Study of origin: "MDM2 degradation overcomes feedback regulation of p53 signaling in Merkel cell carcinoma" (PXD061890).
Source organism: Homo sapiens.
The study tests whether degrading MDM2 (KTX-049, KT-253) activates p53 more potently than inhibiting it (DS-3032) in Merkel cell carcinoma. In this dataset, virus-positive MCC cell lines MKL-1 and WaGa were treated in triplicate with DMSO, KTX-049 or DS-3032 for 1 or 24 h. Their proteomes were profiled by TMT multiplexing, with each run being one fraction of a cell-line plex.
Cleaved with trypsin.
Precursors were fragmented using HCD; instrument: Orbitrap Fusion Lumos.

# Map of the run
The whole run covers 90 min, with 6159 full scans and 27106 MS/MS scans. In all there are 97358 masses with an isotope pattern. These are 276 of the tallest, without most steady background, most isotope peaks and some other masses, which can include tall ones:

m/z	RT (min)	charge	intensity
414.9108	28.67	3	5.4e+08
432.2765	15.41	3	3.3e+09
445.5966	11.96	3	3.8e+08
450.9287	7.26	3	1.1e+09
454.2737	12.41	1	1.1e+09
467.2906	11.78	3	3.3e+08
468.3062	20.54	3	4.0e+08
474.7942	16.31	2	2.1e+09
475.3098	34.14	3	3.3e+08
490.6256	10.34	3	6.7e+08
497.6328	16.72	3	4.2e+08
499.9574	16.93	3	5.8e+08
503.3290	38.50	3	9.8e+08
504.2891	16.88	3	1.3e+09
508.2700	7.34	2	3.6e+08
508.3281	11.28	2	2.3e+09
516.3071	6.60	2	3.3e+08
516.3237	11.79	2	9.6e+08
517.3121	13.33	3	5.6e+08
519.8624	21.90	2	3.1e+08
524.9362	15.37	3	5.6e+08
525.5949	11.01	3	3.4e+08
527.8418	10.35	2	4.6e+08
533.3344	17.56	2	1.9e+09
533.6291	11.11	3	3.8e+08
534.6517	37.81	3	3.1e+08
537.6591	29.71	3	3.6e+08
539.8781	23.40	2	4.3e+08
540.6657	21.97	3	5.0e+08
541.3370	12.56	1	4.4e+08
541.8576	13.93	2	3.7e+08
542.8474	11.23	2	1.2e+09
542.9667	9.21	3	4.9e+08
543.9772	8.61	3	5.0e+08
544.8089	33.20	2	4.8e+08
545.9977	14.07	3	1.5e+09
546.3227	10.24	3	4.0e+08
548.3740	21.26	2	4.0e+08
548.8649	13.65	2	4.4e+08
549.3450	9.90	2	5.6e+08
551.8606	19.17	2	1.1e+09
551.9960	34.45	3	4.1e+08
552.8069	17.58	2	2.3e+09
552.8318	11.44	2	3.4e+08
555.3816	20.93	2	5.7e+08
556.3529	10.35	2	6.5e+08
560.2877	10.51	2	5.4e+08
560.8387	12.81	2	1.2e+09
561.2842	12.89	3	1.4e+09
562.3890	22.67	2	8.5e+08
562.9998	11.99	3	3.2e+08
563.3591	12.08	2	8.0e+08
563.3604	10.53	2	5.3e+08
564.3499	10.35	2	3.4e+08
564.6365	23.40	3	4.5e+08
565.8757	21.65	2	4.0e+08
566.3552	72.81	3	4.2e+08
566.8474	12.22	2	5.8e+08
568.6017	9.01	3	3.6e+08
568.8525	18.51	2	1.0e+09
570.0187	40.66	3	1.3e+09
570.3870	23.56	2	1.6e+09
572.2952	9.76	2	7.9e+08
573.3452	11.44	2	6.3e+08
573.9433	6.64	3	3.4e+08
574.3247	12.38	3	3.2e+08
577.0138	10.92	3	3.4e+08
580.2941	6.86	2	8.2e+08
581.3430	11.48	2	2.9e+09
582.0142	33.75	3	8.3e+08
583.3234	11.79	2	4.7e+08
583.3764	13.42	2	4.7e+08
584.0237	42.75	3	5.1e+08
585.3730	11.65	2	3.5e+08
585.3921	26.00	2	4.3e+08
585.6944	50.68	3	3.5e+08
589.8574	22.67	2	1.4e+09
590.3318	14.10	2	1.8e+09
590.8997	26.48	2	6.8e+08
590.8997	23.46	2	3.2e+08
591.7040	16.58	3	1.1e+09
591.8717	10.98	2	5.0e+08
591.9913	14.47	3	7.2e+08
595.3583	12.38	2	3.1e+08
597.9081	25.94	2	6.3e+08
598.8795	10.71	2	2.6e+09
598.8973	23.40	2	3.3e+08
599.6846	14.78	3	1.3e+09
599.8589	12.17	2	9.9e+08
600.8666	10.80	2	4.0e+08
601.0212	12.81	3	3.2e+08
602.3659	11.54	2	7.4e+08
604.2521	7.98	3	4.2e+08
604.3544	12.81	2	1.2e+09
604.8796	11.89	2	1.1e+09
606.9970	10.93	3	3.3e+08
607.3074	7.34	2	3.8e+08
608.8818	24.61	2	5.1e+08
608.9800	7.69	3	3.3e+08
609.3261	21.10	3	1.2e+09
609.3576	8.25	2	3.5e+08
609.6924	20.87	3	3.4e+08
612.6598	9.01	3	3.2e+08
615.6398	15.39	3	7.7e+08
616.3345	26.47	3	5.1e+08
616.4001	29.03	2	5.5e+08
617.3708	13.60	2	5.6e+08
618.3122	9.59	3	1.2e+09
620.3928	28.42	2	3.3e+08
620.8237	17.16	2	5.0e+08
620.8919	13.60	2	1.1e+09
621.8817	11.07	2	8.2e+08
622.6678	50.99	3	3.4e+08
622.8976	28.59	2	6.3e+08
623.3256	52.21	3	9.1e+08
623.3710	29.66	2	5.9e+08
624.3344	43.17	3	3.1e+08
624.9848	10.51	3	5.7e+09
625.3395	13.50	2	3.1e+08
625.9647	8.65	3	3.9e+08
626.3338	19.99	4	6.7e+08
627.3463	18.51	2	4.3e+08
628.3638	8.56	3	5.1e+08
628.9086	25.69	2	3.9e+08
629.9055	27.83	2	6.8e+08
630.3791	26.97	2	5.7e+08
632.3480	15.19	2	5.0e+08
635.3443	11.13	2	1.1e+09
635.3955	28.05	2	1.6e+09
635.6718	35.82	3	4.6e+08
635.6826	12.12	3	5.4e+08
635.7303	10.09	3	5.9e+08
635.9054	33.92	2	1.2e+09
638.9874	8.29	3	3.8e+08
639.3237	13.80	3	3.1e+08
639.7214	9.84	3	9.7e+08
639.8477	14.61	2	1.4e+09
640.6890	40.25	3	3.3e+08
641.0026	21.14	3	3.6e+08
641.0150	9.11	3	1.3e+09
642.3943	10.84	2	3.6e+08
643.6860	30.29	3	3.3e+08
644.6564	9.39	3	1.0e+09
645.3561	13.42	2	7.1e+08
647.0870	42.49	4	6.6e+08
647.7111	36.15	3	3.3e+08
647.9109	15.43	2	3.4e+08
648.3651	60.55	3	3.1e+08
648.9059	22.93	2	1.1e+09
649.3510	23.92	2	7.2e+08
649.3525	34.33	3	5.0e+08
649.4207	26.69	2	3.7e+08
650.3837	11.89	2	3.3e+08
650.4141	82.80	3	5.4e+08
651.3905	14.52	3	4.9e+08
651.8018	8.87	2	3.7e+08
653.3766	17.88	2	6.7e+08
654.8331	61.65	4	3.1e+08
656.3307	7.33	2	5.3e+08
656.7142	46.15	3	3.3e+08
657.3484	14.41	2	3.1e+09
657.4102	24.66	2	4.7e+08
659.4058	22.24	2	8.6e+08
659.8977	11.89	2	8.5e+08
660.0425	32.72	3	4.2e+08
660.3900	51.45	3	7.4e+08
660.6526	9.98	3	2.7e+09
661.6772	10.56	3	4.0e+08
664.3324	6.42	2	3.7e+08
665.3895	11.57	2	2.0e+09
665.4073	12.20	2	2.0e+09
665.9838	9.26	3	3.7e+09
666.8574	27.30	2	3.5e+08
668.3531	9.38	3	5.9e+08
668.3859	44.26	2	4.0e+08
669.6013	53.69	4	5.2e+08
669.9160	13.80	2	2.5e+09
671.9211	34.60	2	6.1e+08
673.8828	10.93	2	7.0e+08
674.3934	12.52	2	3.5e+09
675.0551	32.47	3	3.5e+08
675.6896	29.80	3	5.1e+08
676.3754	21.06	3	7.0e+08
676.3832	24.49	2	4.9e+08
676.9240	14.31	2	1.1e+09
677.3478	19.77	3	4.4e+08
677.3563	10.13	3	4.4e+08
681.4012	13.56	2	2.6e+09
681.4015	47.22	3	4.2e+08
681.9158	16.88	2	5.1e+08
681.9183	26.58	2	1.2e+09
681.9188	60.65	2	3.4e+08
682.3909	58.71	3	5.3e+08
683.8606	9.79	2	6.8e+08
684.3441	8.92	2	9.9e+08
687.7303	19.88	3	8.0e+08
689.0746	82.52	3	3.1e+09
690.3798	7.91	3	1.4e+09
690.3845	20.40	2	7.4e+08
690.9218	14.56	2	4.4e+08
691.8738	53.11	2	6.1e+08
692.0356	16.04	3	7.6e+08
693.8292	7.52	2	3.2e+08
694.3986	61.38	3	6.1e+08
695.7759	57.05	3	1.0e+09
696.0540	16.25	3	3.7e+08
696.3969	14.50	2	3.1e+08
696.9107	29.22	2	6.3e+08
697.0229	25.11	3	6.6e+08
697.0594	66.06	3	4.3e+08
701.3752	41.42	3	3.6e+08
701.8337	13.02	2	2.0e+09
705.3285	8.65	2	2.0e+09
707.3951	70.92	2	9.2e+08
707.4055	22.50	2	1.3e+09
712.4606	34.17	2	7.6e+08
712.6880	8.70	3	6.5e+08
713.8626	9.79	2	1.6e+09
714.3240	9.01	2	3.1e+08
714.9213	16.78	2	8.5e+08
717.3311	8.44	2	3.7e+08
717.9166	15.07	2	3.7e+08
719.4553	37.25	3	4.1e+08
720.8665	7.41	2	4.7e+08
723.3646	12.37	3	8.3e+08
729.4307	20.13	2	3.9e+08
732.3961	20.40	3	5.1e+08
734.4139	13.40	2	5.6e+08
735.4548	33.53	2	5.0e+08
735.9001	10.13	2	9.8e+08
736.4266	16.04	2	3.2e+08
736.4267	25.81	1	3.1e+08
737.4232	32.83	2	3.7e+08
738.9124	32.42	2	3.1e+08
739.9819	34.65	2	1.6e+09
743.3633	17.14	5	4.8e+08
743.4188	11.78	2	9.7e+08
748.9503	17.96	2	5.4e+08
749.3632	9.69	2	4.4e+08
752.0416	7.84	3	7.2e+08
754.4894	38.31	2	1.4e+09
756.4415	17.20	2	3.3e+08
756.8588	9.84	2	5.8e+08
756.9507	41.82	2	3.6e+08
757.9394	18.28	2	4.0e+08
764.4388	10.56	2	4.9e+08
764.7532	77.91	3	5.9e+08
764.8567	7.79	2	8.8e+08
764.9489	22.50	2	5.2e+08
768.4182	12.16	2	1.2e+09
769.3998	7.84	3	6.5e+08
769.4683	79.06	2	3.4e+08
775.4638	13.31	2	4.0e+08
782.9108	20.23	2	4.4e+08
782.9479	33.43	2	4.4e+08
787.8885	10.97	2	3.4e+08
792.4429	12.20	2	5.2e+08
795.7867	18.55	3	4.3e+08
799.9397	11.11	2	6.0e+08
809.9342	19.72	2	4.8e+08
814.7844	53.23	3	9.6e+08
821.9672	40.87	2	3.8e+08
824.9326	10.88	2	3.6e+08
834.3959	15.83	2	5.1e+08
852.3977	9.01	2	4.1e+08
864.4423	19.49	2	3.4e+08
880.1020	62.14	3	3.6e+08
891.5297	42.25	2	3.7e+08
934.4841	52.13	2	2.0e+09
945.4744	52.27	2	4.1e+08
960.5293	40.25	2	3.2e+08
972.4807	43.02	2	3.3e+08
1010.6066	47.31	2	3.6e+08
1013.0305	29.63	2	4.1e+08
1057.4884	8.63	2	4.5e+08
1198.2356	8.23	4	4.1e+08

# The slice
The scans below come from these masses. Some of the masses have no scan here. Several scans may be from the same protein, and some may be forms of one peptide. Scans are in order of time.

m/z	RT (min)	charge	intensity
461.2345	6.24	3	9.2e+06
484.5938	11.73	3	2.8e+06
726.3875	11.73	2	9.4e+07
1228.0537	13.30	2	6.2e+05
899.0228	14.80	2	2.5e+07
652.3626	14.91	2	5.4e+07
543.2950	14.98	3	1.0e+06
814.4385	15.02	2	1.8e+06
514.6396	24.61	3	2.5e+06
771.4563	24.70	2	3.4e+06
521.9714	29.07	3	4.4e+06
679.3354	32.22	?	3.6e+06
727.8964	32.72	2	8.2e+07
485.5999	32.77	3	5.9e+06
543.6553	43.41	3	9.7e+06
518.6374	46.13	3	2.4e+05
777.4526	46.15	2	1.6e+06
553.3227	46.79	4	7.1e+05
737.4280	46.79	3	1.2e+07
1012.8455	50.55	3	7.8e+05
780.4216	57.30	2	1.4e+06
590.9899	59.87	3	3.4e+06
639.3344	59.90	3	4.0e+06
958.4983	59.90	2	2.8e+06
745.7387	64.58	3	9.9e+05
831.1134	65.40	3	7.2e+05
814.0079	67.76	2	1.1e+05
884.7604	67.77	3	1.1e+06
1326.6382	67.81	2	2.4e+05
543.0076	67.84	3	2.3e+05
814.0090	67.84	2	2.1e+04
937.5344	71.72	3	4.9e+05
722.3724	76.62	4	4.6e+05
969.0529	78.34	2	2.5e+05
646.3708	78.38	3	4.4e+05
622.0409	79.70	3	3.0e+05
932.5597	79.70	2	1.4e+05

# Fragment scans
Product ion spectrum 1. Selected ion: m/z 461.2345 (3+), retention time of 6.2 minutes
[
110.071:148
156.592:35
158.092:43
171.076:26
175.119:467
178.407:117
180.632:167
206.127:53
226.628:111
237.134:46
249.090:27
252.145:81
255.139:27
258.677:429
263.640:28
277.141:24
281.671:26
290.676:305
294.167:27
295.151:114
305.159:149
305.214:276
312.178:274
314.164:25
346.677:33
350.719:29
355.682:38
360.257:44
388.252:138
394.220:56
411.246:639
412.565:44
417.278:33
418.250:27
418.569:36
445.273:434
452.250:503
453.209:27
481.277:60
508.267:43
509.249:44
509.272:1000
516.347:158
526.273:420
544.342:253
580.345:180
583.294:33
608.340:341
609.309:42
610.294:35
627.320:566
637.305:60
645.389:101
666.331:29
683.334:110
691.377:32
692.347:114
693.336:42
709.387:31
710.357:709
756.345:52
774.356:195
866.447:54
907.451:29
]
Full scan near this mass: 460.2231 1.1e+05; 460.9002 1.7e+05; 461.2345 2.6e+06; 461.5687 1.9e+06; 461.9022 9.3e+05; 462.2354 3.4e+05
Potential peptides: {"(tmtpro)-M(ox)GVM(ox)TDVHR": 0.99}
Matched peaks: 175.119 = y(1) +R, 312.178 = y(2) +H, 156.592 = y(2)++, 411.246 = y(3) +V, 206.127 = y(3)++, 526.273 = y(4) +D, 263.640 = y(4)++, 627.320 = y(5) +T, 314.164 = y(5)++, 774.356 = y(6) +M(ox), 452.250 = b(1) +(tmtpro)-M(ox), 509.272 = b(2) +G, 608.340 = b(3) +V, 158.092 = y(1)-NH3, 294.167 = y(2)-H2O, 295.151 = y(2)-NH3, 394.220 = y(3)-NH3, 508.267 = y(4)-H2O, 509.249 = y(4)-NH3, 609.309 = y(5)-H2O, 610.294 = y(5)-NH3, 305.159 = y(5)-H2O++, 710.357 = y(6)-CH4SO, 756.345 = y(6)-H2O, 866.447 = y(8)-CH4SO, 445.273 = b(2)-CH4SO, 544.342 = b(3)-CH4SO, 691.377 = b(4)-CH4SO, 907.451 = b(6)-CH4SO, 481.277 = a(2), 580.345 = a(3), 237.134 = internal VH, 249.090 = internal M(ox)T, 453.209 = internal TDVH, 110.071 = immonium H, 305.214 = whole tag

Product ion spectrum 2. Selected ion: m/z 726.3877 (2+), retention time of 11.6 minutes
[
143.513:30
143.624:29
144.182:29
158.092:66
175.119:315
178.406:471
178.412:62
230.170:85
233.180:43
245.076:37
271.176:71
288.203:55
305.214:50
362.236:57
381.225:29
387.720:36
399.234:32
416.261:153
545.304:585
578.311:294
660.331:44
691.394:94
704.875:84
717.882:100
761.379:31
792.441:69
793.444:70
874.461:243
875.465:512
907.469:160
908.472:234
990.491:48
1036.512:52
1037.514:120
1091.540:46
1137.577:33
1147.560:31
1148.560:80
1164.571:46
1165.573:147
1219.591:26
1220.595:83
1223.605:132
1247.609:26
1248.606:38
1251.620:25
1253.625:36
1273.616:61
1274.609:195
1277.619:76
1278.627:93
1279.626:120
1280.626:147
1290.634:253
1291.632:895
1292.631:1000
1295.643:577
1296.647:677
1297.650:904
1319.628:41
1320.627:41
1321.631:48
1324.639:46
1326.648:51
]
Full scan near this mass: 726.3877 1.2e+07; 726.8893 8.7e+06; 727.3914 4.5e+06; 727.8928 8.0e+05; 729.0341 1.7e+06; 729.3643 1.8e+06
Potential peptides: {"(tmtpro)-GTDLTDEQIR": 0.99}
Matched peaks: 175.119 = y(1) +R, 288.203 = y(2) +I, 416.261 = y(3) +Q, 545.304 = y(4) +E, 660.331 = y(5) +D, 761.379 = y(6) +T, 874.461 = y(7) +L, 362.236 = b(1) +(tmtpro)-G, 578.311 = b(3) +TD, 691.394 = b(4) +L, 792.441 = b(5) +T, 907.469 = b(6) +D, 1036.512 = b(7) +E, 1164.571 = b(8) +Q, 158.092 = y(1)-NH3, 271.176 = y(2)-NH3, 399.234 = y(3)-NH3, 305.214 = whole tag, 793.444 = b(5) iso1

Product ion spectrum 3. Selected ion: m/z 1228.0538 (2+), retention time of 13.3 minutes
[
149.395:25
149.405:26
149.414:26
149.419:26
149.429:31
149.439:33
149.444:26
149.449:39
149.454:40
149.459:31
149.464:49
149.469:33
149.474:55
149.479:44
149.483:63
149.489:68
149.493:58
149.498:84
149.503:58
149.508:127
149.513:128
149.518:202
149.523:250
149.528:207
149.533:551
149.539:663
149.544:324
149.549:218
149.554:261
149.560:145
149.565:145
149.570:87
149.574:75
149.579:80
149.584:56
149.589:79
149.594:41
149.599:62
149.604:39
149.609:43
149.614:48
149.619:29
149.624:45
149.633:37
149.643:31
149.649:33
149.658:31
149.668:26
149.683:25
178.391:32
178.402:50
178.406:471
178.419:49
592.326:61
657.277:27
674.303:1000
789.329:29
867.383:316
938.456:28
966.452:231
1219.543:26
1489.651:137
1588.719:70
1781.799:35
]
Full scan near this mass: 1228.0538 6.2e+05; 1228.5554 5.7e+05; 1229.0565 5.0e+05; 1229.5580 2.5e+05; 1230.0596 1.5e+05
Potential peptides: {"(tmtpro)-GTEC(cam)DVPTTQC(cam)IDPQC(cam)GGR": 0.90}
Matched peaks: 674.303 = y(6), 789.329 = y(7) +D, 1489.651 = y(13), 1588.719 = y(14) +V, 592.326 = b(3) +(tmtpro)-GTE, 867.383 = b(5) +C(cam)D, 966.452 = b(6) +V, 1781.799 = b(13), 657.277 = y(6)-NH3, 938.456 = a(6), 1219.543 = parent-NH3++

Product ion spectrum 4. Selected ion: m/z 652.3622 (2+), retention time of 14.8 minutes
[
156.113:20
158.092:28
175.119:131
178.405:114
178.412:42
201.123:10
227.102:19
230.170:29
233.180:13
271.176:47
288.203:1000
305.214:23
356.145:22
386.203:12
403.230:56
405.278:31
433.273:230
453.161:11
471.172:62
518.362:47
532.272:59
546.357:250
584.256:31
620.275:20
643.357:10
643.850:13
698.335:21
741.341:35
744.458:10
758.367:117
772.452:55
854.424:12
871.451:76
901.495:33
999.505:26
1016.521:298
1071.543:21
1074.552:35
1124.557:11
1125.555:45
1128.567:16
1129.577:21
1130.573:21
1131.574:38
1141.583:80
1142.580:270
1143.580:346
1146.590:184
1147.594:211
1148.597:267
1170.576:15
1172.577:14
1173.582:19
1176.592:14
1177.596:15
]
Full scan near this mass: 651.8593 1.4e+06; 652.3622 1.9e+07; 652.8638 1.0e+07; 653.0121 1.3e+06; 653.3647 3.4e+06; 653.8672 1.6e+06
Potential peptides: {"(tmtpro)-QLPEEDLR": 0.99}
Matched peaks: 175.119 = y(1) +R, 288.203 = y(2) +L, 403.230 = y(3) +D, 532.272 = y(4) +E, 758.367 = y(6) +PE, 871.451 = y(7) +L, 433.273 = b(1) +(tmtpro)-Q, 546.357 = b(2) +L, 772.452 = b(4) +PE, 901.495 = b(5) +E, 1016.521 = b(6) +D, 158.092 = y(1)-NH3, 271.176 = y(2)-NH3, 386.203 = y(3)-NH3, 741.341 = y(6)-NH3, 854.424 = y(7)-NH3, 405.278 = a(1), 518.362 = a(2), 744.458 = a(4), 643.357 = parent-H2O++, 643.850 = parent-NH3++, 227.102 = internal PE, 356.145 = internal PEE, 471.172 = internal PEED, 584.256 = internal PEEDL, 305.214 = whole tag

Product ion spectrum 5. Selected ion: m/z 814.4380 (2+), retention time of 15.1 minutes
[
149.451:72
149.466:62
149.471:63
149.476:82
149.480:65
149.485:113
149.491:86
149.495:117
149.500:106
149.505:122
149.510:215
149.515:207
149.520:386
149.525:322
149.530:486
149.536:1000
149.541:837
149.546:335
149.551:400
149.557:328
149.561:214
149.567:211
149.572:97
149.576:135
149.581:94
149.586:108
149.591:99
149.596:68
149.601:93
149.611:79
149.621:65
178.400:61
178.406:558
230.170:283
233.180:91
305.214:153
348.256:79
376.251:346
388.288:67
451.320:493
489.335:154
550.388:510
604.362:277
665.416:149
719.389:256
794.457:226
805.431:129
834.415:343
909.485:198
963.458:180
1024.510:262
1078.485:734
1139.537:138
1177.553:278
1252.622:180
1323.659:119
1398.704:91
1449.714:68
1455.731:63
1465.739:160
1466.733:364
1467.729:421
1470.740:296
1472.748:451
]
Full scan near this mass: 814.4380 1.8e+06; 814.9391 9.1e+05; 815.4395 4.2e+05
Potential peptides: {"(tmtpro)-ALDDDEDVK(tmtpro)": 0.99}
Matched peaks: 451.320 = y(1) +K(tmtpro), 550.388 = y(2) +V, 665.416 = y(3) +D, 794.457 = y(4) +E, 909.485 = y(5) +D, 1024.510 = y(6) +D, 1139.537 = y(7) +D, 1252.622 = y(8) +L, 376.251 = b(1) +(tmtpro)-A, 489.335 = b(2) +L, 604.362 = b(3) +D, 719.389 = b(4) +D, 834.415 = b(5) +D, 963.458 = b(6) +E, 1078.485 = b(7) +D, 1177.553 = b(8) +V, 348.256 = a(1), 805.431 = parent-H2O++, 305.214 = whole tag

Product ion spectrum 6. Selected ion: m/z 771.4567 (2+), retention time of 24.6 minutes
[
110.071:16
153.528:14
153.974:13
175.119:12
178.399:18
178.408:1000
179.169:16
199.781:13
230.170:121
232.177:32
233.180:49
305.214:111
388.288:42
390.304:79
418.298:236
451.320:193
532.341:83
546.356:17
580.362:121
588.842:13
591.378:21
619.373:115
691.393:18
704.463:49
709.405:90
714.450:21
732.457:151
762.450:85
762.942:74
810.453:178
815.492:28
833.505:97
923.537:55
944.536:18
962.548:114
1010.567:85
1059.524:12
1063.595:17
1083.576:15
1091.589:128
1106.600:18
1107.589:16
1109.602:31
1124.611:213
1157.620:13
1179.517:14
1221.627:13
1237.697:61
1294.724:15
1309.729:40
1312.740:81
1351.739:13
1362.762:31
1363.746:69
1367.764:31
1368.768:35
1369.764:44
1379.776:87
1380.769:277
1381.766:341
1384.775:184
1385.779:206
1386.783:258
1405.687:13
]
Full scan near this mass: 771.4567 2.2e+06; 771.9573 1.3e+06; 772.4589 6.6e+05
Potential peptides: {"(tmtpro)-INSLTEEK(tmtpro)": 0.99}
Matched peaks: 451.320 = y(1) +K(tmtpro), 580.362 = y(2) +E, 709.405 = y(3) +E, 810.453 = y(4) +T, 923.537 = y(5) +L, 1010.567 = y(6) +S, 1124.611 = y(7) +N, 418.298 = b(1) +(tmtpro)-I, 532.341 = b(2) +N, 619.373 = b(3) +S, 732.457 = b(4) +L, 833.505 = b(5) +T, 962.548 = b(6) +E, 1091.589 = b(7) +E, 691.393 = y(3)-H2O, 1106.600 = y(7)-H2O, 1107.589 = y(7)-NH3, 714.450 = b(4)-H2O, 815.492 = b(5)-H2O, 944.536 = b(6)-H2O, 390.304 = a(1), 591.378 = a(3), 704.463 = a(4), 1063.595 = a(7), 762.450 = parent-H2O++, 762.942 = parent-NH3++, 305.214 = whole tag

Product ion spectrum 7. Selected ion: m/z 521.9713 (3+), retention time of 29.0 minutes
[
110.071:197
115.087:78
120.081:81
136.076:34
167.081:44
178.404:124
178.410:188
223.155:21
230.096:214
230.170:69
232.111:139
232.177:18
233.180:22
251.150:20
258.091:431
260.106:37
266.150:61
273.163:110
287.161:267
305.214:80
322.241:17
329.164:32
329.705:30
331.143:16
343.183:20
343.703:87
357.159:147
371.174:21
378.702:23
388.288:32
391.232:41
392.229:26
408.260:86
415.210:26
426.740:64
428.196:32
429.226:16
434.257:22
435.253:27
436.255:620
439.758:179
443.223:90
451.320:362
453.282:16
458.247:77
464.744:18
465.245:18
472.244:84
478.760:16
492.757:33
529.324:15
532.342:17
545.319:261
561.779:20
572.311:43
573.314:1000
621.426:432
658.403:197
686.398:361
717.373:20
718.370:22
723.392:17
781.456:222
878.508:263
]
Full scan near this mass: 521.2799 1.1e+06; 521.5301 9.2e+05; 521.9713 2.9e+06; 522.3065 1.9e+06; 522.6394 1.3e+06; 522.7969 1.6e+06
Potential peptides: {"(tmtpro)-MHLPC(cam)VAK(tmtpro)": 0.99}
Matched peaks: 451.320 = y(1) +K(tmtpro), 621.426 = y(3) +VA, 781.456 = y(4) +C(cam), 391.232 = y(4)++, 878.508 = y(5) +P, 439.758 = y(5)++, 436.255 = b(1) +(tmtpro)-M, 573.314 = b(2) +H, 287.161 = b(2)++, 686.398 = b(3) +L, 343.703 = b(3)++, 392.229 = b(4)++ +P, 472.244 = b(5)++ +C(cam), 408.260 = a(1), 545.319 = a(2), 658.403 = a(3), 223.155 = internal HL-CO, 230.096 = internal PC(cam)-CO, 232.111 = internal C(cam)V-CO, 251.150 = internal HL, 258.091 = internal PC(cam), 260.106 = internal C(cam)V, 331.143 = internal C(cam)VA, 357.159 = internal PC(cam)V, 371.174 = internal LPC(cam), 428.196 = internal PC(cam)VA, 110.071 = immonium H, 305.214 = whole tag

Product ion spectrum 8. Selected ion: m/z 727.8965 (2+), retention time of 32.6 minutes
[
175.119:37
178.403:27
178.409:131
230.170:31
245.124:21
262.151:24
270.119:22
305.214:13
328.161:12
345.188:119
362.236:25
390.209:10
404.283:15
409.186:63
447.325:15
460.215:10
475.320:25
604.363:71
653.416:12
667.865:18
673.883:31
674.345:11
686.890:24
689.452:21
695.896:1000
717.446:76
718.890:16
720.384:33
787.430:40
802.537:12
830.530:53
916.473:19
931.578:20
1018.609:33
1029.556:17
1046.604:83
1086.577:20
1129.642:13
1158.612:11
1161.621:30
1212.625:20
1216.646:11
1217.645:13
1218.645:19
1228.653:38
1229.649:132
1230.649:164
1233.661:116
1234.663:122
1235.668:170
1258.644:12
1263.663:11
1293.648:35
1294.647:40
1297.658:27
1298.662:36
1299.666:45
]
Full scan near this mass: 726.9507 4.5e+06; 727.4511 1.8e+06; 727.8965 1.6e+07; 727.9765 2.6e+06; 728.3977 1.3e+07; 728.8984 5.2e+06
Potential peptides: {"(tmtpro)-GIEILTDM(ox)SR": 0.99}
Matched peaks: 175.119 = y(1) +R, 262.151 = y(2) +S, 409.186 = y(3) +M(ox), 362.236 = b(1) +(tmtpro)-G, 475.320 = b(2) +I, 604.363 = b(3) +E, 717.446 = b(4) +I, 830.530 = b(5) +L, 931.578 = b(6) +T, 1046.604 = b(7) +D, 245.124 = y(2)-NH3, 345.188 = y(3)-CH4SO, 460.215 = y(4)-CH4SO, 674.345 = y(6)-CH4SO, 787.430 = y(7)-CH4SO, 916.473 = y(8)-CH4SO, 1029.556 = y(9)-CH4SO, 1129.642 = b(8)-CH4SO, 447.325 = a(2), 689.452 = a(4), 802.537 = a(5), 1018.609 = a(7), 695.896 = parent-CH4SO++, 718.890 = parent-H2O++, 305.214 = whole tag

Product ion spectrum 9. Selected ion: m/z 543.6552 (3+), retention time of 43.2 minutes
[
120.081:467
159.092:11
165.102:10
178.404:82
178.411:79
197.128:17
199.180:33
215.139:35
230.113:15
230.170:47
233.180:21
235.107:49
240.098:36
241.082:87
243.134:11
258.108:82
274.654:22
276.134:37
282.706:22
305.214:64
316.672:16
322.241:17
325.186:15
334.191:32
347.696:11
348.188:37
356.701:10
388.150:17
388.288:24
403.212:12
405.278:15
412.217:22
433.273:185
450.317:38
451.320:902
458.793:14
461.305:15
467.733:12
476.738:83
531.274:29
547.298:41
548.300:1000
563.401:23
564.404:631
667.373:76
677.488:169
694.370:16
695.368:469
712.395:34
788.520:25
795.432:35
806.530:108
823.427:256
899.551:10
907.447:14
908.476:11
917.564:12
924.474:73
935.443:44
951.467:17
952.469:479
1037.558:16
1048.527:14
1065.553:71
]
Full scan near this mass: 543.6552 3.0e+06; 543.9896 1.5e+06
Potential peptides: {"(tmtpro)-QDFQELIK(tmtpro)": 0.99}
Matched peaks: 451.320 = y(1) +K(tmtpro), 564.404 = y(2) +I, 282.706 = y(2)++, 677.488 = y(3) +L, 806.530 = y(4) +E, 433.273 = b(1) +(tmtpro)-Q, 548.300 = b(2) +D, 695.368 = b(3) +F, 823.427 = b(4) +Q, 952.469 = b(5) +E, 1065.553 = b(6) +L, 788.520 = y(4)-H2O, 917.564 = y(5)-NH3, 458.793 = y(5)-H2O++, 531.274 = b(2)-NH3, 935.443 = b(5)-NH3, 1048.527 = b(6)-NH3, 405.278 = a(1), 667.373 = a(3), 795.432 = a(4), 924.474 = a(5), 1037.558 = a(6), 215.139 = internal EL-CO, 230.113 = internal QE-CO, 240.098 = internal QE-H2O, 243.134 = internal EL, 258.108 = internal QE, 276.134 = internal FQ, 120.081 = immonium F, 305.214 = whole tag

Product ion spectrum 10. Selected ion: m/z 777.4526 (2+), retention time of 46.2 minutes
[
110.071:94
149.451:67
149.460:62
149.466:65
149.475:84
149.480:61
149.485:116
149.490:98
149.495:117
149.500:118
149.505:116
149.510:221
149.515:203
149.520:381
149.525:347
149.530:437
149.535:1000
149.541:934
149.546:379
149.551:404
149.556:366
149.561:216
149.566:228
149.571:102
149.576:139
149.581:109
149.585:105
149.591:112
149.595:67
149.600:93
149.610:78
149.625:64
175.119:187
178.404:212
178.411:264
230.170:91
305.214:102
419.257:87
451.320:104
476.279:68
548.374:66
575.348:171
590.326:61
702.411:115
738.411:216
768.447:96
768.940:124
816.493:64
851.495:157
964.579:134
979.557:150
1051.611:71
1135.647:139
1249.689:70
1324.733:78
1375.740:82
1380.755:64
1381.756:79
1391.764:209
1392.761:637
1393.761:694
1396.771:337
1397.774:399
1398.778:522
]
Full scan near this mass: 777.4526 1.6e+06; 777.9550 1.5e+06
Potential peptides: {"(tmtpro)-NGVYLLSLSQR": 0.90}
Matched peaks: 175.119 = y(1) +R, 590.326 = y(5), 816.493 = y(7) +LL, 979.557 = y(8) +Y, 1135.647 = y(10) +GV, 419.257 = b(1) +(tmtpro)-N, 476.279 = b(2) +G, 575.348 = b(3) +V, 738.411 = b(4) +Y, 851.495 = b(5) +L, 964.579 = b(6) +L, 1051.611 = b(7) +S, 768.447 = parent-H2O++, 768.940 = parent-NH3++, 305.214 = whole tag

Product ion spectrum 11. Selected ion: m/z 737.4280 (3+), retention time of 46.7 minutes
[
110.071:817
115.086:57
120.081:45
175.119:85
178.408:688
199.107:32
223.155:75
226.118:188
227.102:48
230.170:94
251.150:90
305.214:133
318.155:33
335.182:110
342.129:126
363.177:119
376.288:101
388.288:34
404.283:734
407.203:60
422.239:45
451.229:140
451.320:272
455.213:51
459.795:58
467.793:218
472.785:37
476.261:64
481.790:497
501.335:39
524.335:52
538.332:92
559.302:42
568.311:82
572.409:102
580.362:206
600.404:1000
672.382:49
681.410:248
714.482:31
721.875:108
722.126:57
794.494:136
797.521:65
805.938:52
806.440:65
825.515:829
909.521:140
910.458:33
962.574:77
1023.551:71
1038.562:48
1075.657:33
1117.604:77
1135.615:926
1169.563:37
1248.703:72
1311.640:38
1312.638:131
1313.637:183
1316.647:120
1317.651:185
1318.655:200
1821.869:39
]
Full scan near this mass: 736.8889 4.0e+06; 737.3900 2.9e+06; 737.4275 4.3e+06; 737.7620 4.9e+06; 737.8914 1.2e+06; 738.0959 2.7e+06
Potential peptides: {"(tmtpro)-VPVPQHLPEDLTEK(tmtpro)": 0.99}
Matched peaks: 451.320 = y(1) +K(tmtpro), 580.362 = y(2) +E, 681.410 = y(3) +T, 794.494 = y(4) +L, 909.521 = y(5) +D, 1038.562 = y(6) +E, 1135.615 = y(7) +P, 568.311 = y(7)++, 1248.703 = y(8) +L, 805.938 = y(11)++ +PQH, 404.283 = b(1) +(tmtpro)-V, 501.335 = b(2) +P, 600.404 = b(3) +V, 825.515 = b(5) +PQ, 962.574 = b(6) +H, 481.790 = b(6)++, 1075.657 = b(7) +L, 538.332 = b(7)++, 1117.604 = y(7)-H2O, 559.302 = y(7)-H2O++, 472.785 = b(6)-H2O++, 376.288 = a(1), 572.409 = a(3), 797.521 = a(5), 199.107 = internal PE-CO, 223.155 = internal HL-CO, 226.118 = internal PQ, 227.102 = internal PE, 251.150 = internal HL, 342.129 = internal PED, 363.177 = internal PQH, 422.239 = internal PVPQ, 455.213 = internal LPED, 476.261 = internal PQHL, 672.382 = internal PVPQHL, 110.071 = immonium H, 305.214 = whole tag, 806.440 = y(11)++ iso1

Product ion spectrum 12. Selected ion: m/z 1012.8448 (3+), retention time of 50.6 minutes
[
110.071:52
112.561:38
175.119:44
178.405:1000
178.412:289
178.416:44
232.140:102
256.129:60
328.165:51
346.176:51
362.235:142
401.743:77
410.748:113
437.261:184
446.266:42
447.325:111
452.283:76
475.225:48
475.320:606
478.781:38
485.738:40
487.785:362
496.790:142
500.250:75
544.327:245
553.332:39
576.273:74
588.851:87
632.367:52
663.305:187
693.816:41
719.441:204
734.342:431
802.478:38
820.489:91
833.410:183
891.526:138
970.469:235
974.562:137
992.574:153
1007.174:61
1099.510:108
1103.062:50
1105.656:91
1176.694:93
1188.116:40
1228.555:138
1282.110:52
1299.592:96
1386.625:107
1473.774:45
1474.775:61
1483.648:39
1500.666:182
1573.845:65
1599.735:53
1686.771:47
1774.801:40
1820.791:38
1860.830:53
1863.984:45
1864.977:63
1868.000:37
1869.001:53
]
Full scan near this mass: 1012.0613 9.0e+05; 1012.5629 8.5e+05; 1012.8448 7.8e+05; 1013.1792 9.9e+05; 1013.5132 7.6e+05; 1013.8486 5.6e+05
Potential peptides: {"(tmtpro)-GIPFTATLASSSVNSAEEHVASTNEGR": 0.99}
Matched peaks: 175.119 = y(1) +R, 232.140 = y(2) +G, 475.225 = y(4) +NE, 576.273 = y(5) +T, 663.305 = y(6) +S, 734.342 = y(7) +A, 833.410 = y(8) +V, 970.469 = y(9) +H, 485.738 = y(9)++, 1099.510 = y(10) +E, 1228.555 = y(11) +E, 1299.592 = y(12) +A, 1386.625 = y(13) +S, 693.816 = y(13)++, 1500.666 = y(14) +N, 1599.735 = y(15) +V, 1686.771 = y(16) +S, 1860.830 = y(18) +SS, 362.235 = b(1) +(tmtpro)-G, 475.320 = b(2) +I, 719.441 = b(4) +PF, 820.489 = b(5) +T, 891.526 = b(6) +A, 992.574 = b(7) +T, 1105.656 = b(8) +L, 1176.694 = b(9) +A, 1483.648 = y(14)-NH3, 802.478 = b(5)-H2O, 974.562 = b(7)-H2O, 447.325 = a(2), 1007.174 = parent-NH3+++, 328.165 = internal PFT-H2O, 346.176 = internal PFT, 110.071 = immonium H

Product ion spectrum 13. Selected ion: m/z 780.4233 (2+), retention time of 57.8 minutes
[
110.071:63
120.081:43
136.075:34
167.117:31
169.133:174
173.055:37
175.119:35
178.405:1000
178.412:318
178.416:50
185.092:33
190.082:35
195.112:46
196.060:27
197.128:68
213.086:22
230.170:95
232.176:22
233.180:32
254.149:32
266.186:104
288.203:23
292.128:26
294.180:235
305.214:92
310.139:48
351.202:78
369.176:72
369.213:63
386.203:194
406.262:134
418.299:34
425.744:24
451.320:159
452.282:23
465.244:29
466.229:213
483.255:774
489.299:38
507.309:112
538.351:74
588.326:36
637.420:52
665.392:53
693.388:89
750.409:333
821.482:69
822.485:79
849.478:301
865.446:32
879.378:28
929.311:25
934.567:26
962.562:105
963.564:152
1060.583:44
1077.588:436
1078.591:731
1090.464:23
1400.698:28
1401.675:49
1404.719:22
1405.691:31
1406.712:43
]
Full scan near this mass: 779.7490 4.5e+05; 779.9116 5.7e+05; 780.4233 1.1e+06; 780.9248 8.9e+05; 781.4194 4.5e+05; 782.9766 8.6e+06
Potential peptides: {"(tmtpro)-TTWGVLDPPVGN": 0.99}
Matched peaks: 190.082 = y(2) +GN, 386.203 = y(4) +PV, 483.255 = y(5) +P, 406.262 = b(1) +(tmtpro)-T, 507.309 = b(2) +T, 693.388 = b(3) +W, 750.409 = b(4) +G, 849.478 = b(5) +V, 962.562 = b(6) +L, 1077.588 = b(7) +D, 173.055 = y(2)-NH3, 369.176 = y(4)-NH3, 466.229 = y(5)-NH3, 489.299 = b(2)-H2O, 665.392 = a(3), 821.482 = a(5), 934.567 = a(6), 254.149 = internal PVG, 294.180 = internal PPV, 310.139 = internal DPP, 351.202 = internal PPVG, 305.214 = whole tag

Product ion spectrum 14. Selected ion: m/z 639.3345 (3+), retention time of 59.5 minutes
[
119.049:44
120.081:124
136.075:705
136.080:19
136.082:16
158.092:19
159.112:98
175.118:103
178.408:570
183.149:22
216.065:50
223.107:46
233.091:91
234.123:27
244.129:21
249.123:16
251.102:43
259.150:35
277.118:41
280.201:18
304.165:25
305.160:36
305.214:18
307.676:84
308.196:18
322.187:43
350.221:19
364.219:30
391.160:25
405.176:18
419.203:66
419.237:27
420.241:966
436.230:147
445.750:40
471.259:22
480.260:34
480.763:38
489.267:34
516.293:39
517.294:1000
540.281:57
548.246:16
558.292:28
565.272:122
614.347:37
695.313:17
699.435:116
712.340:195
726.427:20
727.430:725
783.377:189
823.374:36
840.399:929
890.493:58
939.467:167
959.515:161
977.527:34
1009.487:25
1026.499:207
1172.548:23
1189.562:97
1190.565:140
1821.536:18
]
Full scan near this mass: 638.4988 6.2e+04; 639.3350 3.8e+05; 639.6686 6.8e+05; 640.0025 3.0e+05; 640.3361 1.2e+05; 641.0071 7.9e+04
Potential peptides: {"(tmtpro)-DPPIYSVGAFENFR": 0.99}
Matched peaks: 175.118 = y(1) +R, 322.187 = y(2) +F, 436.230 = y(3) +N, 565.272 = y(4) +E, 712.340 = y(5) +F, 783.377 = y(6) +A, 840.399 = y(7) +G, 939.467 = y(8) +V, 1026.499 = y(9) +S, 1189.562 = y(10) +Y, 420.241 = b(1) +(tmtpro)-D, 517.294 = b(2) +P, 614.347 = b(3) +P, 727.430 = b(4) +I, 890.493 = b(5) +Y, 977.527 = b(6) +S, 158.092 = y(1)-NH3, 305.160 = y(2)-NH3, 419.203 = y(3)-NH3, 548.246 = y(4)-NH3, 695.313 = y(5)-NH3, 823.374 = y(7)-NH3, 959.515 = b(6)-H2O, 699.435 = a(4), 223.107 = internal YS-CO, 233.091 = internal YS-H2O, 244.129 = internal SVG, 249.123 = internal FE-CO, 251.102 = internal YS, 277.118 = internal FE, 308.196 = internal PPI, 391.160 = internal FEN, 405.176 = internal GAFE, 471.259 = internal PPIY, 558.292 = internal PPIYS, 120.081 = immonium F, 136.075 = immonium Y, 305.214 = whole tag, 1190.565 = y(10) iso1

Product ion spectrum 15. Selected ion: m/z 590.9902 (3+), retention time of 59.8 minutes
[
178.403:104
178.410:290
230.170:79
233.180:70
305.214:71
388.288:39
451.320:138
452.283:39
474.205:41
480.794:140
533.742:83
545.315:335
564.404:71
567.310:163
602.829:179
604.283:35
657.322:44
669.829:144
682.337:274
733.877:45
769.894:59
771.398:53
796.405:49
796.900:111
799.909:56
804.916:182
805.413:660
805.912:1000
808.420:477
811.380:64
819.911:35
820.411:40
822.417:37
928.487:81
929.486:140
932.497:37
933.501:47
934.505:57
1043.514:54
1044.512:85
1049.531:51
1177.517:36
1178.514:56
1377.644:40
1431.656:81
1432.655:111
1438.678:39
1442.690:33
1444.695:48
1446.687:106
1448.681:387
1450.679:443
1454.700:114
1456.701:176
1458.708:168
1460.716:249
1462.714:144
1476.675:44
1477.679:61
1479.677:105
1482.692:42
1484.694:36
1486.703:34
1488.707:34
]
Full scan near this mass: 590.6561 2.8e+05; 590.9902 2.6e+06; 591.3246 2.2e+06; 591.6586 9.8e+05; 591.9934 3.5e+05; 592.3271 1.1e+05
Potential peptides: no peptide assigned

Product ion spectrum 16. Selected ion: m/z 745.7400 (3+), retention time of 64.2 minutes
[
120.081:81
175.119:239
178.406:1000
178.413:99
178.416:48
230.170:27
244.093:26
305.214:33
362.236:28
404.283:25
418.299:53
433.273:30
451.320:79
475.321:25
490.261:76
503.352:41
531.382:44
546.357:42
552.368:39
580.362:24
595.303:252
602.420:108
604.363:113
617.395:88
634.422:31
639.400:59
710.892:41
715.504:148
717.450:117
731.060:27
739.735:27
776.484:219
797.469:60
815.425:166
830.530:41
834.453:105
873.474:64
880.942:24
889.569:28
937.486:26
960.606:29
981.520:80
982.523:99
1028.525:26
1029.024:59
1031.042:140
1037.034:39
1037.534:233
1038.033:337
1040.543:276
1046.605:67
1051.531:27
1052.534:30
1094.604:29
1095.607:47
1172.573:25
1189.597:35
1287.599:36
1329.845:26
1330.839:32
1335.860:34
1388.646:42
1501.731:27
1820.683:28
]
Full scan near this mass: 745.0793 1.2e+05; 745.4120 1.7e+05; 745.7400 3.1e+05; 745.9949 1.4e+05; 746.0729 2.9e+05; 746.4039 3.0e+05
Against scan 8, the neutral mass is about 780.42 Da heavier. Shared peaks include scan 8's b(1), b(2), b(3), b(4), b(5), b(7) and y(1). Shifted by that mass: scan 8's y(3) to 1189.597 (y(10) here).
Potential peptides: {"(tmtpro)-GIEILTDMSRPVELSDR": 0.99}
Matched peaks: 175.119 = y(1) +R, 490.261 = y(4) +LSD, 815.425 = y(7) +PVE, 1189.597 = y(10) +MSR, 595.303 = y(10)++, 880.942 = y(15)++, 937.486 = y(16)++ +I, 362.236 = b(1) +(tmtpro)-G, 475.321 = b(2) +I, 604.363 = b(3) +E, 717.450 = b(4) +I, 830.530 = b(5) +L, 1046.605 = b(7) +TD, 710.892 = b(10)++ +MSR, 873.474 = b(13)++ +PVE, 1031.042 = b(16)++ +LSD, 1040.543 = y(9)-H2O, 1172.573 = y(10)-NH3, 1287.599 = y(11)-NH3, 1388.646 = y(12)-NH3, 1501.731 = y(13)-NH3, 739.735 = parent-H2O+++, 305.214 = whole tag
Likely co-fragmented peptide: (tmtpro)-LLAIPVEK(tmtpro) (2+, m/z 745.99): 451.320 = y(1), 531.382 = b(2), 580.362 = y(2), 602.420 = b(3), 715.504 = b(4), 776.484 = y(4), 889.569 = y(5), 960.606 = y(6)

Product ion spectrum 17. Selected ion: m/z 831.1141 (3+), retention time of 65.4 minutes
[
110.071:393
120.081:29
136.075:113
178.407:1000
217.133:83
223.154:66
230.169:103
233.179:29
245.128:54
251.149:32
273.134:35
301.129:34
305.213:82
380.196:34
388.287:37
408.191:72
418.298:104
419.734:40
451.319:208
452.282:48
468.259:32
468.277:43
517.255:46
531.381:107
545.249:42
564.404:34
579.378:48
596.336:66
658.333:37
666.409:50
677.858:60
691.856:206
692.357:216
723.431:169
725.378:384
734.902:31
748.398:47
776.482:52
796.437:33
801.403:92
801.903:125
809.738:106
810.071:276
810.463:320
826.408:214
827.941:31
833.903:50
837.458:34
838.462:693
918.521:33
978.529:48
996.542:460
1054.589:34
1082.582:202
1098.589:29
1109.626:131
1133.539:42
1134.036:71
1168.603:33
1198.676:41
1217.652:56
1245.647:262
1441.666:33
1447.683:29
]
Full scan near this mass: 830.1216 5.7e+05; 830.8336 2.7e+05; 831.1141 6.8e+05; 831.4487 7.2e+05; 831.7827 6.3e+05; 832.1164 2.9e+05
Potential peptides: {"(tmtpro)-YQEIPFYHIWSGSQK(tmtpro)": 0.99}
Matched peaks: 451.319 = y(1) +K(tmtpro), 579.378 = y(2) +Q, 666.409 = y(3) +S, 723.431 = y(4) +G, 810.463 = y(5) +S, 996.542 = y(6) +W, 1109.626 = y(7) +I, 468.277 = b(1) +(tmtpro)-Y, 596.336 = b(2) +Q, 725.378 = b(3) +E, 838.462 = b(4) +I, 1082.582 = b(6) +PF, 1245.647 = b(7) +Y, 691.856 = b(8)++ +H, 748.398 = b(9)++ +I, 978.529 = y(6)-H2O, 1054.589 = a(6), 1217.652 = a(7), 217.133 = internal PF-CO, 223.154 = internal HI-CO, 245.128 = internal PF, 251.149 = internal HI, 273.134 = internal YH-CO, 301.129 = internal YH, 408.191 = internal PFY, 545.249 = internal PFYH, 658.333 = internal PFYHI, 110.071 = immonium H, 120.081 = immonium F, 136.075 = immonium Y, 305.213 = whole tag, 692.357 = b(8)++ iso1

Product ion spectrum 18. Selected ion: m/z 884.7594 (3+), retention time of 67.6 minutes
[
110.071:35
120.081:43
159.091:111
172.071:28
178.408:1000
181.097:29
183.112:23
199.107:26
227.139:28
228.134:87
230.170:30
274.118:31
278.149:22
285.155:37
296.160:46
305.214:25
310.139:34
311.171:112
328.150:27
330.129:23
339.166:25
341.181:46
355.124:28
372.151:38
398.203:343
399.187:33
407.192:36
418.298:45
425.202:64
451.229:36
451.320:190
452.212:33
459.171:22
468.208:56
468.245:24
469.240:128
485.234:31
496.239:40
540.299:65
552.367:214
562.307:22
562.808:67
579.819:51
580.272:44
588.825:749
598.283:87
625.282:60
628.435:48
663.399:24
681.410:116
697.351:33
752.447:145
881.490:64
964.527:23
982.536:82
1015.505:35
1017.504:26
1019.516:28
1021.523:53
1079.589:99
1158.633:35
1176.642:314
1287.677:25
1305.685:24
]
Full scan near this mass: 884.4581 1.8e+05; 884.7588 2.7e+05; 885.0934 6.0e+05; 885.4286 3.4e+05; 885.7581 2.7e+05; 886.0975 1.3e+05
Potential peptides: {"(ac)-ALNGAEVDDFSWEPPTEAETK(tmtpro)": 0.99}
Matched peaks: 451.320 = y(1) +K(tmtpro), 552.367 = y(2) +T, 681.410 = y(3) +E, 752.447 = y(4) +A, 881.490 = y(5) +E, 982.536 = y(6) +T, 1079.589 = y(7) +P, 540.299 = y(7)++, 1176.642 = y(8) +P, 588.825 = y(8)++, 1305.685 = y(9) +E, 227.139 = b(2) +(ac)-AL, 341.181 = b(3) +N, 398.203 = b(4) +G, 469.240 = b(5) +A, 598.283 = b(6) +E, 697.351 = b(7) +V, 663.399 = y(3)-H2O, 964.527 = y(6)-H2O, 1158.633 = y(8)-H2O, 579.819 = y(8)-H2O++, 1287.677 = y(9)-H2O, 451.229 = b(5)-H2O, 452.212 = b(5)-NH3, 580.272 = b(6)-H2O, 172.071 = internal NG, 181.097 = internal PT-H2O, 199.107 = internal PT, 228.134 = internal LN, 274.118 = internal SW, 278.149 = internal PPT-H2O, 285.155 = internal LNG, 296.160 = internal PPT, 310.139 = internal PTE-H2O, 328.150 = internal PTE, 330.129 = internal VDD, 372.151 = internal NGAE, 399.187 = internal PTEA, 425.202 = internal EPPT, 459.171 = internal EVDD, 496.239 = internal PPTEA, 625.282 = internal PPTEAE, 120.081 = immonium F, 159.091 = immonium W, 305.214 = whole tag

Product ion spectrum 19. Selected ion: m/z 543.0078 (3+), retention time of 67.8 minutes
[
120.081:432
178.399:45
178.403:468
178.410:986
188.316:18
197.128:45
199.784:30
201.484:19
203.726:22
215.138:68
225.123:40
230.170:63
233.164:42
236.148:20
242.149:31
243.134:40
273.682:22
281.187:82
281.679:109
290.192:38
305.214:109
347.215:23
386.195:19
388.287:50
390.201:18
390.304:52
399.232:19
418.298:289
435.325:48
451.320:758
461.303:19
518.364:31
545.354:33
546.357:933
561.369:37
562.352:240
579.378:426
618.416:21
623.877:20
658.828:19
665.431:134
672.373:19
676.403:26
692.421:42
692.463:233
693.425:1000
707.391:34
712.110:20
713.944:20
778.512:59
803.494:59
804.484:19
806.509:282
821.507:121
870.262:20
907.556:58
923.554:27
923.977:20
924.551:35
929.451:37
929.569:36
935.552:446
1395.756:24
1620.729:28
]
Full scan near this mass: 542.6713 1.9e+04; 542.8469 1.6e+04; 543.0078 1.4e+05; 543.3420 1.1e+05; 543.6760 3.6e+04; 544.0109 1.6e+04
Potential peptides: {"(tmtpro)-LQFLELQK(tmtpro)": 0.99}
Matched peaks: 451.320 = y(1) +K(tmtpro), 579.378 = y(2) +Q, 290.192 = y(2)++, 692.463 = y(3) +L, 821.507 = y(4) +E, 418.298 = b(1) +(tmtpro)-L, 546.357 = b(2) +Q, 693.425 = b(3) +F, 806.509 = b(4) +L, 935.552 = b(5) +E, 561.369 = y(2)-H2O, 562.352 = y(2)-NH3, 281.679 = y(2)-NH3++, 803.494 = y(4)-H2O, 804.484 = y(4)-NH3, 676.403 = b(3)-NH3, 390.304 = a(1), 518.364 = a(2), 665.431 = a(3), 778.512 = a(4), 907.556 = a(5), 215.138 = internal LE-CO, 225.123 = internal LE-H2O, 242.149 = internal LQ, 243.134 = internal LE, 390.201 = internal FLE, 120.081 = immonium F, 305.214 = whole tag

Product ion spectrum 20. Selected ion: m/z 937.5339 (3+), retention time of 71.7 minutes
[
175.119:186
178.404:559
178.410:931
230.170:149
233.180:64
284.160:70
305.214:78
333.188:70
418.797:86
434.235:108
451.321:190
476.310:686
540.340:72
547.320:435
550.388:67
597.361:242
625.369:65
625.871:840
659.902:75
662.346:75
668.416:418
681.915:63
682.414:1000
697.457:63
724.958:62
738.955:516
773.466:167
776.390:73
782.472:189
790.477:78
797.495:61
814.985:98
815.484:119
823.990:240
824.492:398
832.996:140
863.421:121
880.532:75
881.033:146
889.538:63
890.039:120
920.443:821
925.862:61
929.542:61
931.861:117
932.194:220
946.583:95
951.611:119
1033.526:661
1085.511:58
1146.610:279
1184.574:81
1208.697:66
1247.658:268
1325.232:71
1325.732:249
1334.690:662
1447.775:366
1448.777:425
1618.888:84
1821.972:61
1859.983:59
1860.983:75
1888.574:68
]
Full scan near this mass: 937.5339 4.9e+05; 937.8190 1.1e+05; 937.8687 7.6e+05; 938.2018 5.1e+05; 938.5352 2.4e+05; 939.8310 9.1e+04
Potential peptides: {"(tmtpro)-K(tmtpro)VDQNGIISTLLGSNDLTSAR": 0.99}
Matched peaks: 175.119 = y(1) +R, 333.188 = y(3) +SA, 434.235 = y(4) +T, 547.320 = y(5) +L, 662.346 = y(6) +D, 776.390 = y(7) +N, 863.421 = y(8) +S, 920.443 = y(9) +G, 1033.526 = y(10) +L, 1146.610 = y(11) +L, 1247.658 = y(12) +T, 1334.690 = y(13) +S, 1447.775 = y(14) +I, 1859.983 = y(18), 418.797 = b(2)++ +(tmtpro)-K(tmtpro)V, 951.611 = b(3) +D, 476.310 = b(3)++, 540.340 = b(4)++ +Q, 597.361 = b(5)++ +N, 625.871 = b(6)++ +G, 682.414 = b(7)++ +I, 738.955 = b(8)++ +I, 782.472 = b(9)++ +S, 832.996 = b(10)++ +T, 889.538 = b(11)++ +L, 773.466 = b(9)-H2O++, 823.990 = b(10)-H2O++, 880.532 = b(11)-H2O++, 931.861 = parent-NH3+++, 305.214 = whole tag, 824.492 = b(10)-H2O++ iso1, 881.033 = b(11)-H2O++ iso1, 890.039 = b(11)++ iso1, 932.194 = parent-NH3+++ iso1, 1448.777 = y(14) iso1, 1860.983 = y(18) iso1

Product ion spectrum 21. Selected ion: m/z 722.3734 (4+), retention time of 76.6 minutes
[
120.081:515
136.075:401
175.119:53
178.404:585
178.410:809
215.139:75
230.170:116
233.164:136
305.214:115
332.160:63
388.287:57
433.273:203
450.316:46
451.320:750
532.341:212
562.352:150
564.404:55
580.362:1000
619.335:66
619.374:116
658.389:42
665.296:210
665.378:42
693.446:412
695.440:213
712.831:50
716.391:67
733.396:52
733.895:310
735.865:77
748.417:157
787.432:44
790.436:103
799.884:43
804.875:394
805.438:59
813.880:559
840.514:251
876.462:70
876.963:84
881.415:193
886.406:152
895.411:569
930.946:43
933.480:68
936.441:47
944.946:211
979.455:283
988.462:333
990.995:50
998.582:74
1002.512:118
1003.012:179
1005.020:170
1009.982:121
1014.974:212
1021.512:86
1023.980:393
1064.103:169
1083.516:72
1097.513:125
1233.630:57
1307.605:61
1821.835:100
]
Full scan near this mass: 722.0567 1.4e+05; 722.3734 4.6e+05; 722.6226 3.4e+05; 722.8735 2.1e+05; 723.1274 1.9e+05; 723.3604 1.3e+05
Potential peptides: unknown

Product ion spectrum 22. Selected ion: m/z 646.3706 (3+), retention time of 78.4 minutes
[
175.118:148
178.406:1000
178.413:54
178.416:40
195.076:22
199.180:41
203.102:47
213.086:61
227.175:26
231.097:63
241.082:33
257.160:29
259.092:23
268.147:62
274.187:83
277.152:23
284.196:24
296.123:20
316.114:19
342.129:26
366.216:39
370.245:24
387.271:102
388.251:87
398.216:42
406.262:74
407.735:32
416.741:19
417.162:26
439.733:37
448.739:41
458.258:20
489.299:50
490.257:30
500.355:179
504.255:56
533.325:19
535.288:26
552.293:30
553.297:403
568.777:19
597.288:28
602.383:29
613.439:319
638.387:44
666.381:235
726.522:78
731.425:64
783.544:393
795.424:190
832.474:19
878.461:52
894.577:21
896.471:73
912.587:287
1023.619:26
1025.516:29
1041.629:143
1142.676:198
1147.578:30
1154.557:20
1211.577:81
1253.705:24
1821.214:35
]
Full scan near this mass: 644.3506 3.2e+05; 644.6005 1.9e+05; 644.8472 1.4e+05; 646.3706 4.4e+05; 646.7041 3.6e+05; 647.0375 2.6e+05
Potential peptides: {"(tmtpro)-TM(ox)LETEEGILLLVR": 0.99}
Matched peaks: 175.118 = y(1) +R, 274.187 = y(2) +V, 387.271 = y(3) +L, 500.355 = y(4) +L, 613.439 = y(5) +L, 726.522 = y(6) +I, 783.544 = y(7) +G, 912.587 = y(8) +E, 1041.629 = y(9) +E, 1142.676 = y(10) +T, 406.262 = b(1) +(tmtpro)-T, 553.297 = b(2) +M(ox), 666.381 = b(3) +L, 795.424 = b(4) +E, 896.471 = b(5) +T, 1025.516 = b(6) +E, 1154.557 = b(7) +E, 1211.577 = b(8) +G, 257.160 = y(2)-NH3, 370.245 = y(3)-NH3, 894.577 = y(8)-H2O, 1023.619 = y(9)-H2O, 1253.705 = y(11)-H2O, 489.299 = b(2)-CH4SO, 535.288 = b(2)-H2O, 602.383 = b(3)-CH4SO, 731.425 = b(4)-CH4SO, 832.474 = b(5)-CH4SO, 878.461 = b(5)-H2O, 1147.578 = b(8)-CH4SO, 638.387 = a(3), 199.180 = internal IL-CO, 203.102 = internal ET-CO, 213.086 = internal ET-H2O, 227.175 = internal IL, 231.097 = internal ET, 241.082 = internal EE-H2O, 259.092 = internal EE, 284.196 = internal GIL, 316.114 = internal EEG, 417.162 = internal TEEG

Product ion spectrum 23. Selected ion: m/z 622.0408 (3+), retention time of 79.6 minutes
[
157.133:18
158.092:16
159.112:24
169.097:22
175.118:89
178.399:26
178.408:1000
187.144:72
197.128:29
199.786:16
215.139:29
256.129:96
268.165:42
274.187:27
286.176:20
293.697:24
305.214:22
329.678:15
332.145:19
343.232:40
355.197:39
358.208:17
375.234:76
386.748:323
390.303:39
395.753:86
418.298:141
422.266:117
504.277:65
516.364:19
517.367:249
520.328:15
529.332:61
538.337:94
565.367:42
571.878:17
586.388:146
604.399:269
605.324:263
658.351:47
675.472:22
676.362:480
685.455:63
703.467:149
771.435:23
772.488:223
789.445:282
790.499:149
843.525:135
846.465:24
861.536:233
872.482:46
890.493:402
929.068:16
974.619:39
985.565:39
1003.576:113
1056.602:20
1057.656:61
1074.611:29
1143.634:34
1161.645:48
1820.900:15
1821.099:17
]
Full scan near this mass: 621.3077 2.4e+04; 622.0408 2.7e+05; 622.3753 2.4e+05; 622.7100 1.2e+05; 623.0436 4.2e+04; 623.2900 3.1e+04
Potential peptides: {"(tmtpro)-LVSVSALTLATETVR": 0.99}
Matched peaks: 175.118 = y(1) +R, 274.187 = y(2) +V, 375.234 = y(3) +T, 504.277 = y(4) +E, 605.324 = y(5) +T, 676.362 = y(6) +A, 789.445 = y(7) +L, 890.493 = y(8) +T, 1003.576 = y(9) +L, 1074.611 = y(10) +A, 1161.645 = y(11) +S, 418.298 = b(1) +(tmtpro)-L, 517.367 = b(2) +V, 604.399 = b(3) +S, 703.467 = b(4) +V, 790.499 = b(5) +S, 861.536 = b(6) +A, 974.619 = b(7) +L, 158.092 = y(1)-NH3, 358.208 = y(3)-NH3, 658.351 = y(6)-H2O, 329.678 = y(6)-H2O++, 771.435 = y(7)-H2O, 872.482 = y(8)-H2O, 985.565 = y(9)-H2O, 1056.602 = y(10)-H2O, 1143.634 = y(11)-H2O, 586.388 = b(3)-H2O, 685.455 = b(4)-H2O, 772.488 = b(5)-H2O, 843.525 = b(6)-H2O, 1057.656 = b(8)-H2O, 390.303 = a(1), 675.472 = a(4), 187.144 = internal LT-CO, 197.128 = internal LT-H2O, 215.139 = internal LT, 268.165 = internal VSV-H2O, 286.176 = internal VSV, 332.145 = internal TET, 305.214 = whole tag

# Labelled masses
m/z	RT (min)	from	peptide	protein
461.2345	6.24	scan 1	(tmtpro)-M(ox)GVM(ox)TDVHR	NSMCE1
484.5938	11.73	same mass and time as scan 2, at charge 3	(tmtpro)-GTDLTDEQIR	RBM12B
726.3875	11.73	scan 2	(tmtpro)-GTDLTDEQIR	RBM12B
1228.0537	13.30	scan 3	(tmtpro)-GTEC(cam)DVPTTQC(cam)IDPQC(cam)GGR	TENM3
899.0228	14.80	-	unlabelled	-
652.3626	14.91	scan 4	(tmtpro)-QLPEEDLR	RBM12B
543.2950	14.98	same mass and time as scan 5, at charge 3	(tmtpro)-ALDDDEDVK(tmtpro)	ERCC5
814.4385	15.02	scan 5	(tmtpro)-ALDDDEDVK(tmtpro)	ERCC5
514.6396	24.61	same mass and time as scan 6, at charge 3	(tmtpro)-INSLTEEK(tmtpro)	GCC2
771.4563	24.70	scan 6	(tmtpro)-INSLTEEK(tmtpro)	GCC2
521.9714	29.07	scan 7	(tmtpro)-MHLPC(cam)VAK(tmtpro)	NSMCE1
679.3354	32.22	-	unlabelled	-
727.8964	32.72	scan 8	(tmtpro)-GIEILTDM(ox)SR	CCT4
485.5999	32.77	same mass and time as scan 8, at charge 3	(tmtpro)-GIEILTDM(ox)SR	CCT4
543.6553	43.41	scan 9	(tmtpro)-QDFQELIK(tmtpro)	VPS33B
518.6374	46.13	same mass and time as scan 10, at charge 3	(tmtpro)-NGVYLLSLSQR	GCC2
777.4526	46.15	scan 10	(tmtpro)-NGVYLLSLSQR	GCC2
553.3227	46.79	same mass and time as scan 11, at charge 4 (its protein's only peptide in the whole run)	(tmtpro)-VPVPQHLPEDLTEK(tmtpro)	POGK (rests on one peptide)
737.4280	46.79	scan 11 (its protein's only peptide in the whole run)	(tmtpro)-VPVPQHLPEDLTEK(tmtpro)	POGK (rests on one peptide)
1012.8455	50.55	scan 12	(tmtpro)-GIPFTATLASSSVNSAEEHVASTNEGR	ERCC5
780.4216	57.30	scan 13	(tmtpro)-TTWGVLDPPVGN	PPP6R3
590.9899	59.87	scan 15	unlabelled	-
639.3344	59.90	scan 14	(tmtpro)-DPPIYSVGAFENFR	RBM12B
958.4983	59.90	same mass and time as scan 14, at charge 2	(tmtpro)-DPPIYSVGAFENFR	RBM12B
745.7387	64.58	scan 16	(tmtpro)-GIEILTDMSRPVELSDR	CCT4
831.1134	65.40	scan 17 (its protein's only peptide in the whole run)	(tmtpro)-YQEIPFYHIWSGSQK(tmtpro)	UNC5B (rests on one peptide)
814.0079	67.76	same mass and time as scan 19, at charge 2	(tmtpro)-LQFLELQK(tmtpro)	RINT1
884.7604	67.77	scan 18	(ac)-ALNGAEVDDFSWEPPTEAETK(tmtpro)	ZNRD2
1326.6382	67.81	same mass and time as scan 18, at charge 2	(ac)-ALNGAEVDDFSWEPPTEAETK(tmtpro)	ZNRD2
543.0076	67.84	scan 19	(tmtpro)-LQFLELQK(tmtpro)	RINT1
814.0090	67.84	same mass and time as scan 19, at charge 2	(tmtpro)-LQFLELQK(tmtpro)	RINT1
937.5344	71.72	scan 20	(tmtpro)-K(tmtpro)VDQNGIISTLLGSNDLTSAR	TENM3
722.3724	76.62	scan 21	unlabelled	-
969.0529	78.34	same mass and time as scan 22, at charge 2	(tmtpro)-TM(ox)LETEEGILLLVR	DIAPH1
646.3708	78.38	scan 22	(tmtpro)-TM(ox)LETEEGILLLVR	DIAPH1
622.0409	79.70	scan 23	(tmtpro)-LVSVSALTLATETVR	CCT4
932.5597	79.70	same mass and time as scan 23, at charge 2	(tmtpro)-LVSVSALTLATETVR	CCT4

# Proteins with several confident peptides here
- Scans 1 and 7: 2 peptides of Non-structural maintenance of chromosomes element 1 homolog (NSMCE1, Q8WV22). These scans cover residues 8-16 and 211-218 of its 266 residues.
- Scans 2, 4 and 14: 3 peptides of RNA-binding protein 12B (RBM12B, Q8IXT5). These scans cover residues 306-315, 515-528 and 845-852 of its 1001 residues.
- Scans 3 and 20: 2 peptides of Teneurin-3 (TENM3, Q9P273). These scans cover residues 572-590 and 1307-1327 of its 2699 residues.
- Scans 5 and 12: 2 peptides of DNA excision repair protein ERCC-5 (ERCC5, P28715). These scans cover residues 394-402 and 439-465 of its 1186 residues.
- Scans 6 and 10: 2 peptides of GRIP and coiled-coil domain-containing protein 2 (GCC2, Q8IWJ2). These scans cover residues 568-578 and 589-596 of its 1684 residues.
- Scans 8, 16 and 23: 3 peptides of T-complex protein 1 subunit delta (CCT4, P50991). These scans cover residues 144-160 and 513-527 of its 539 residues.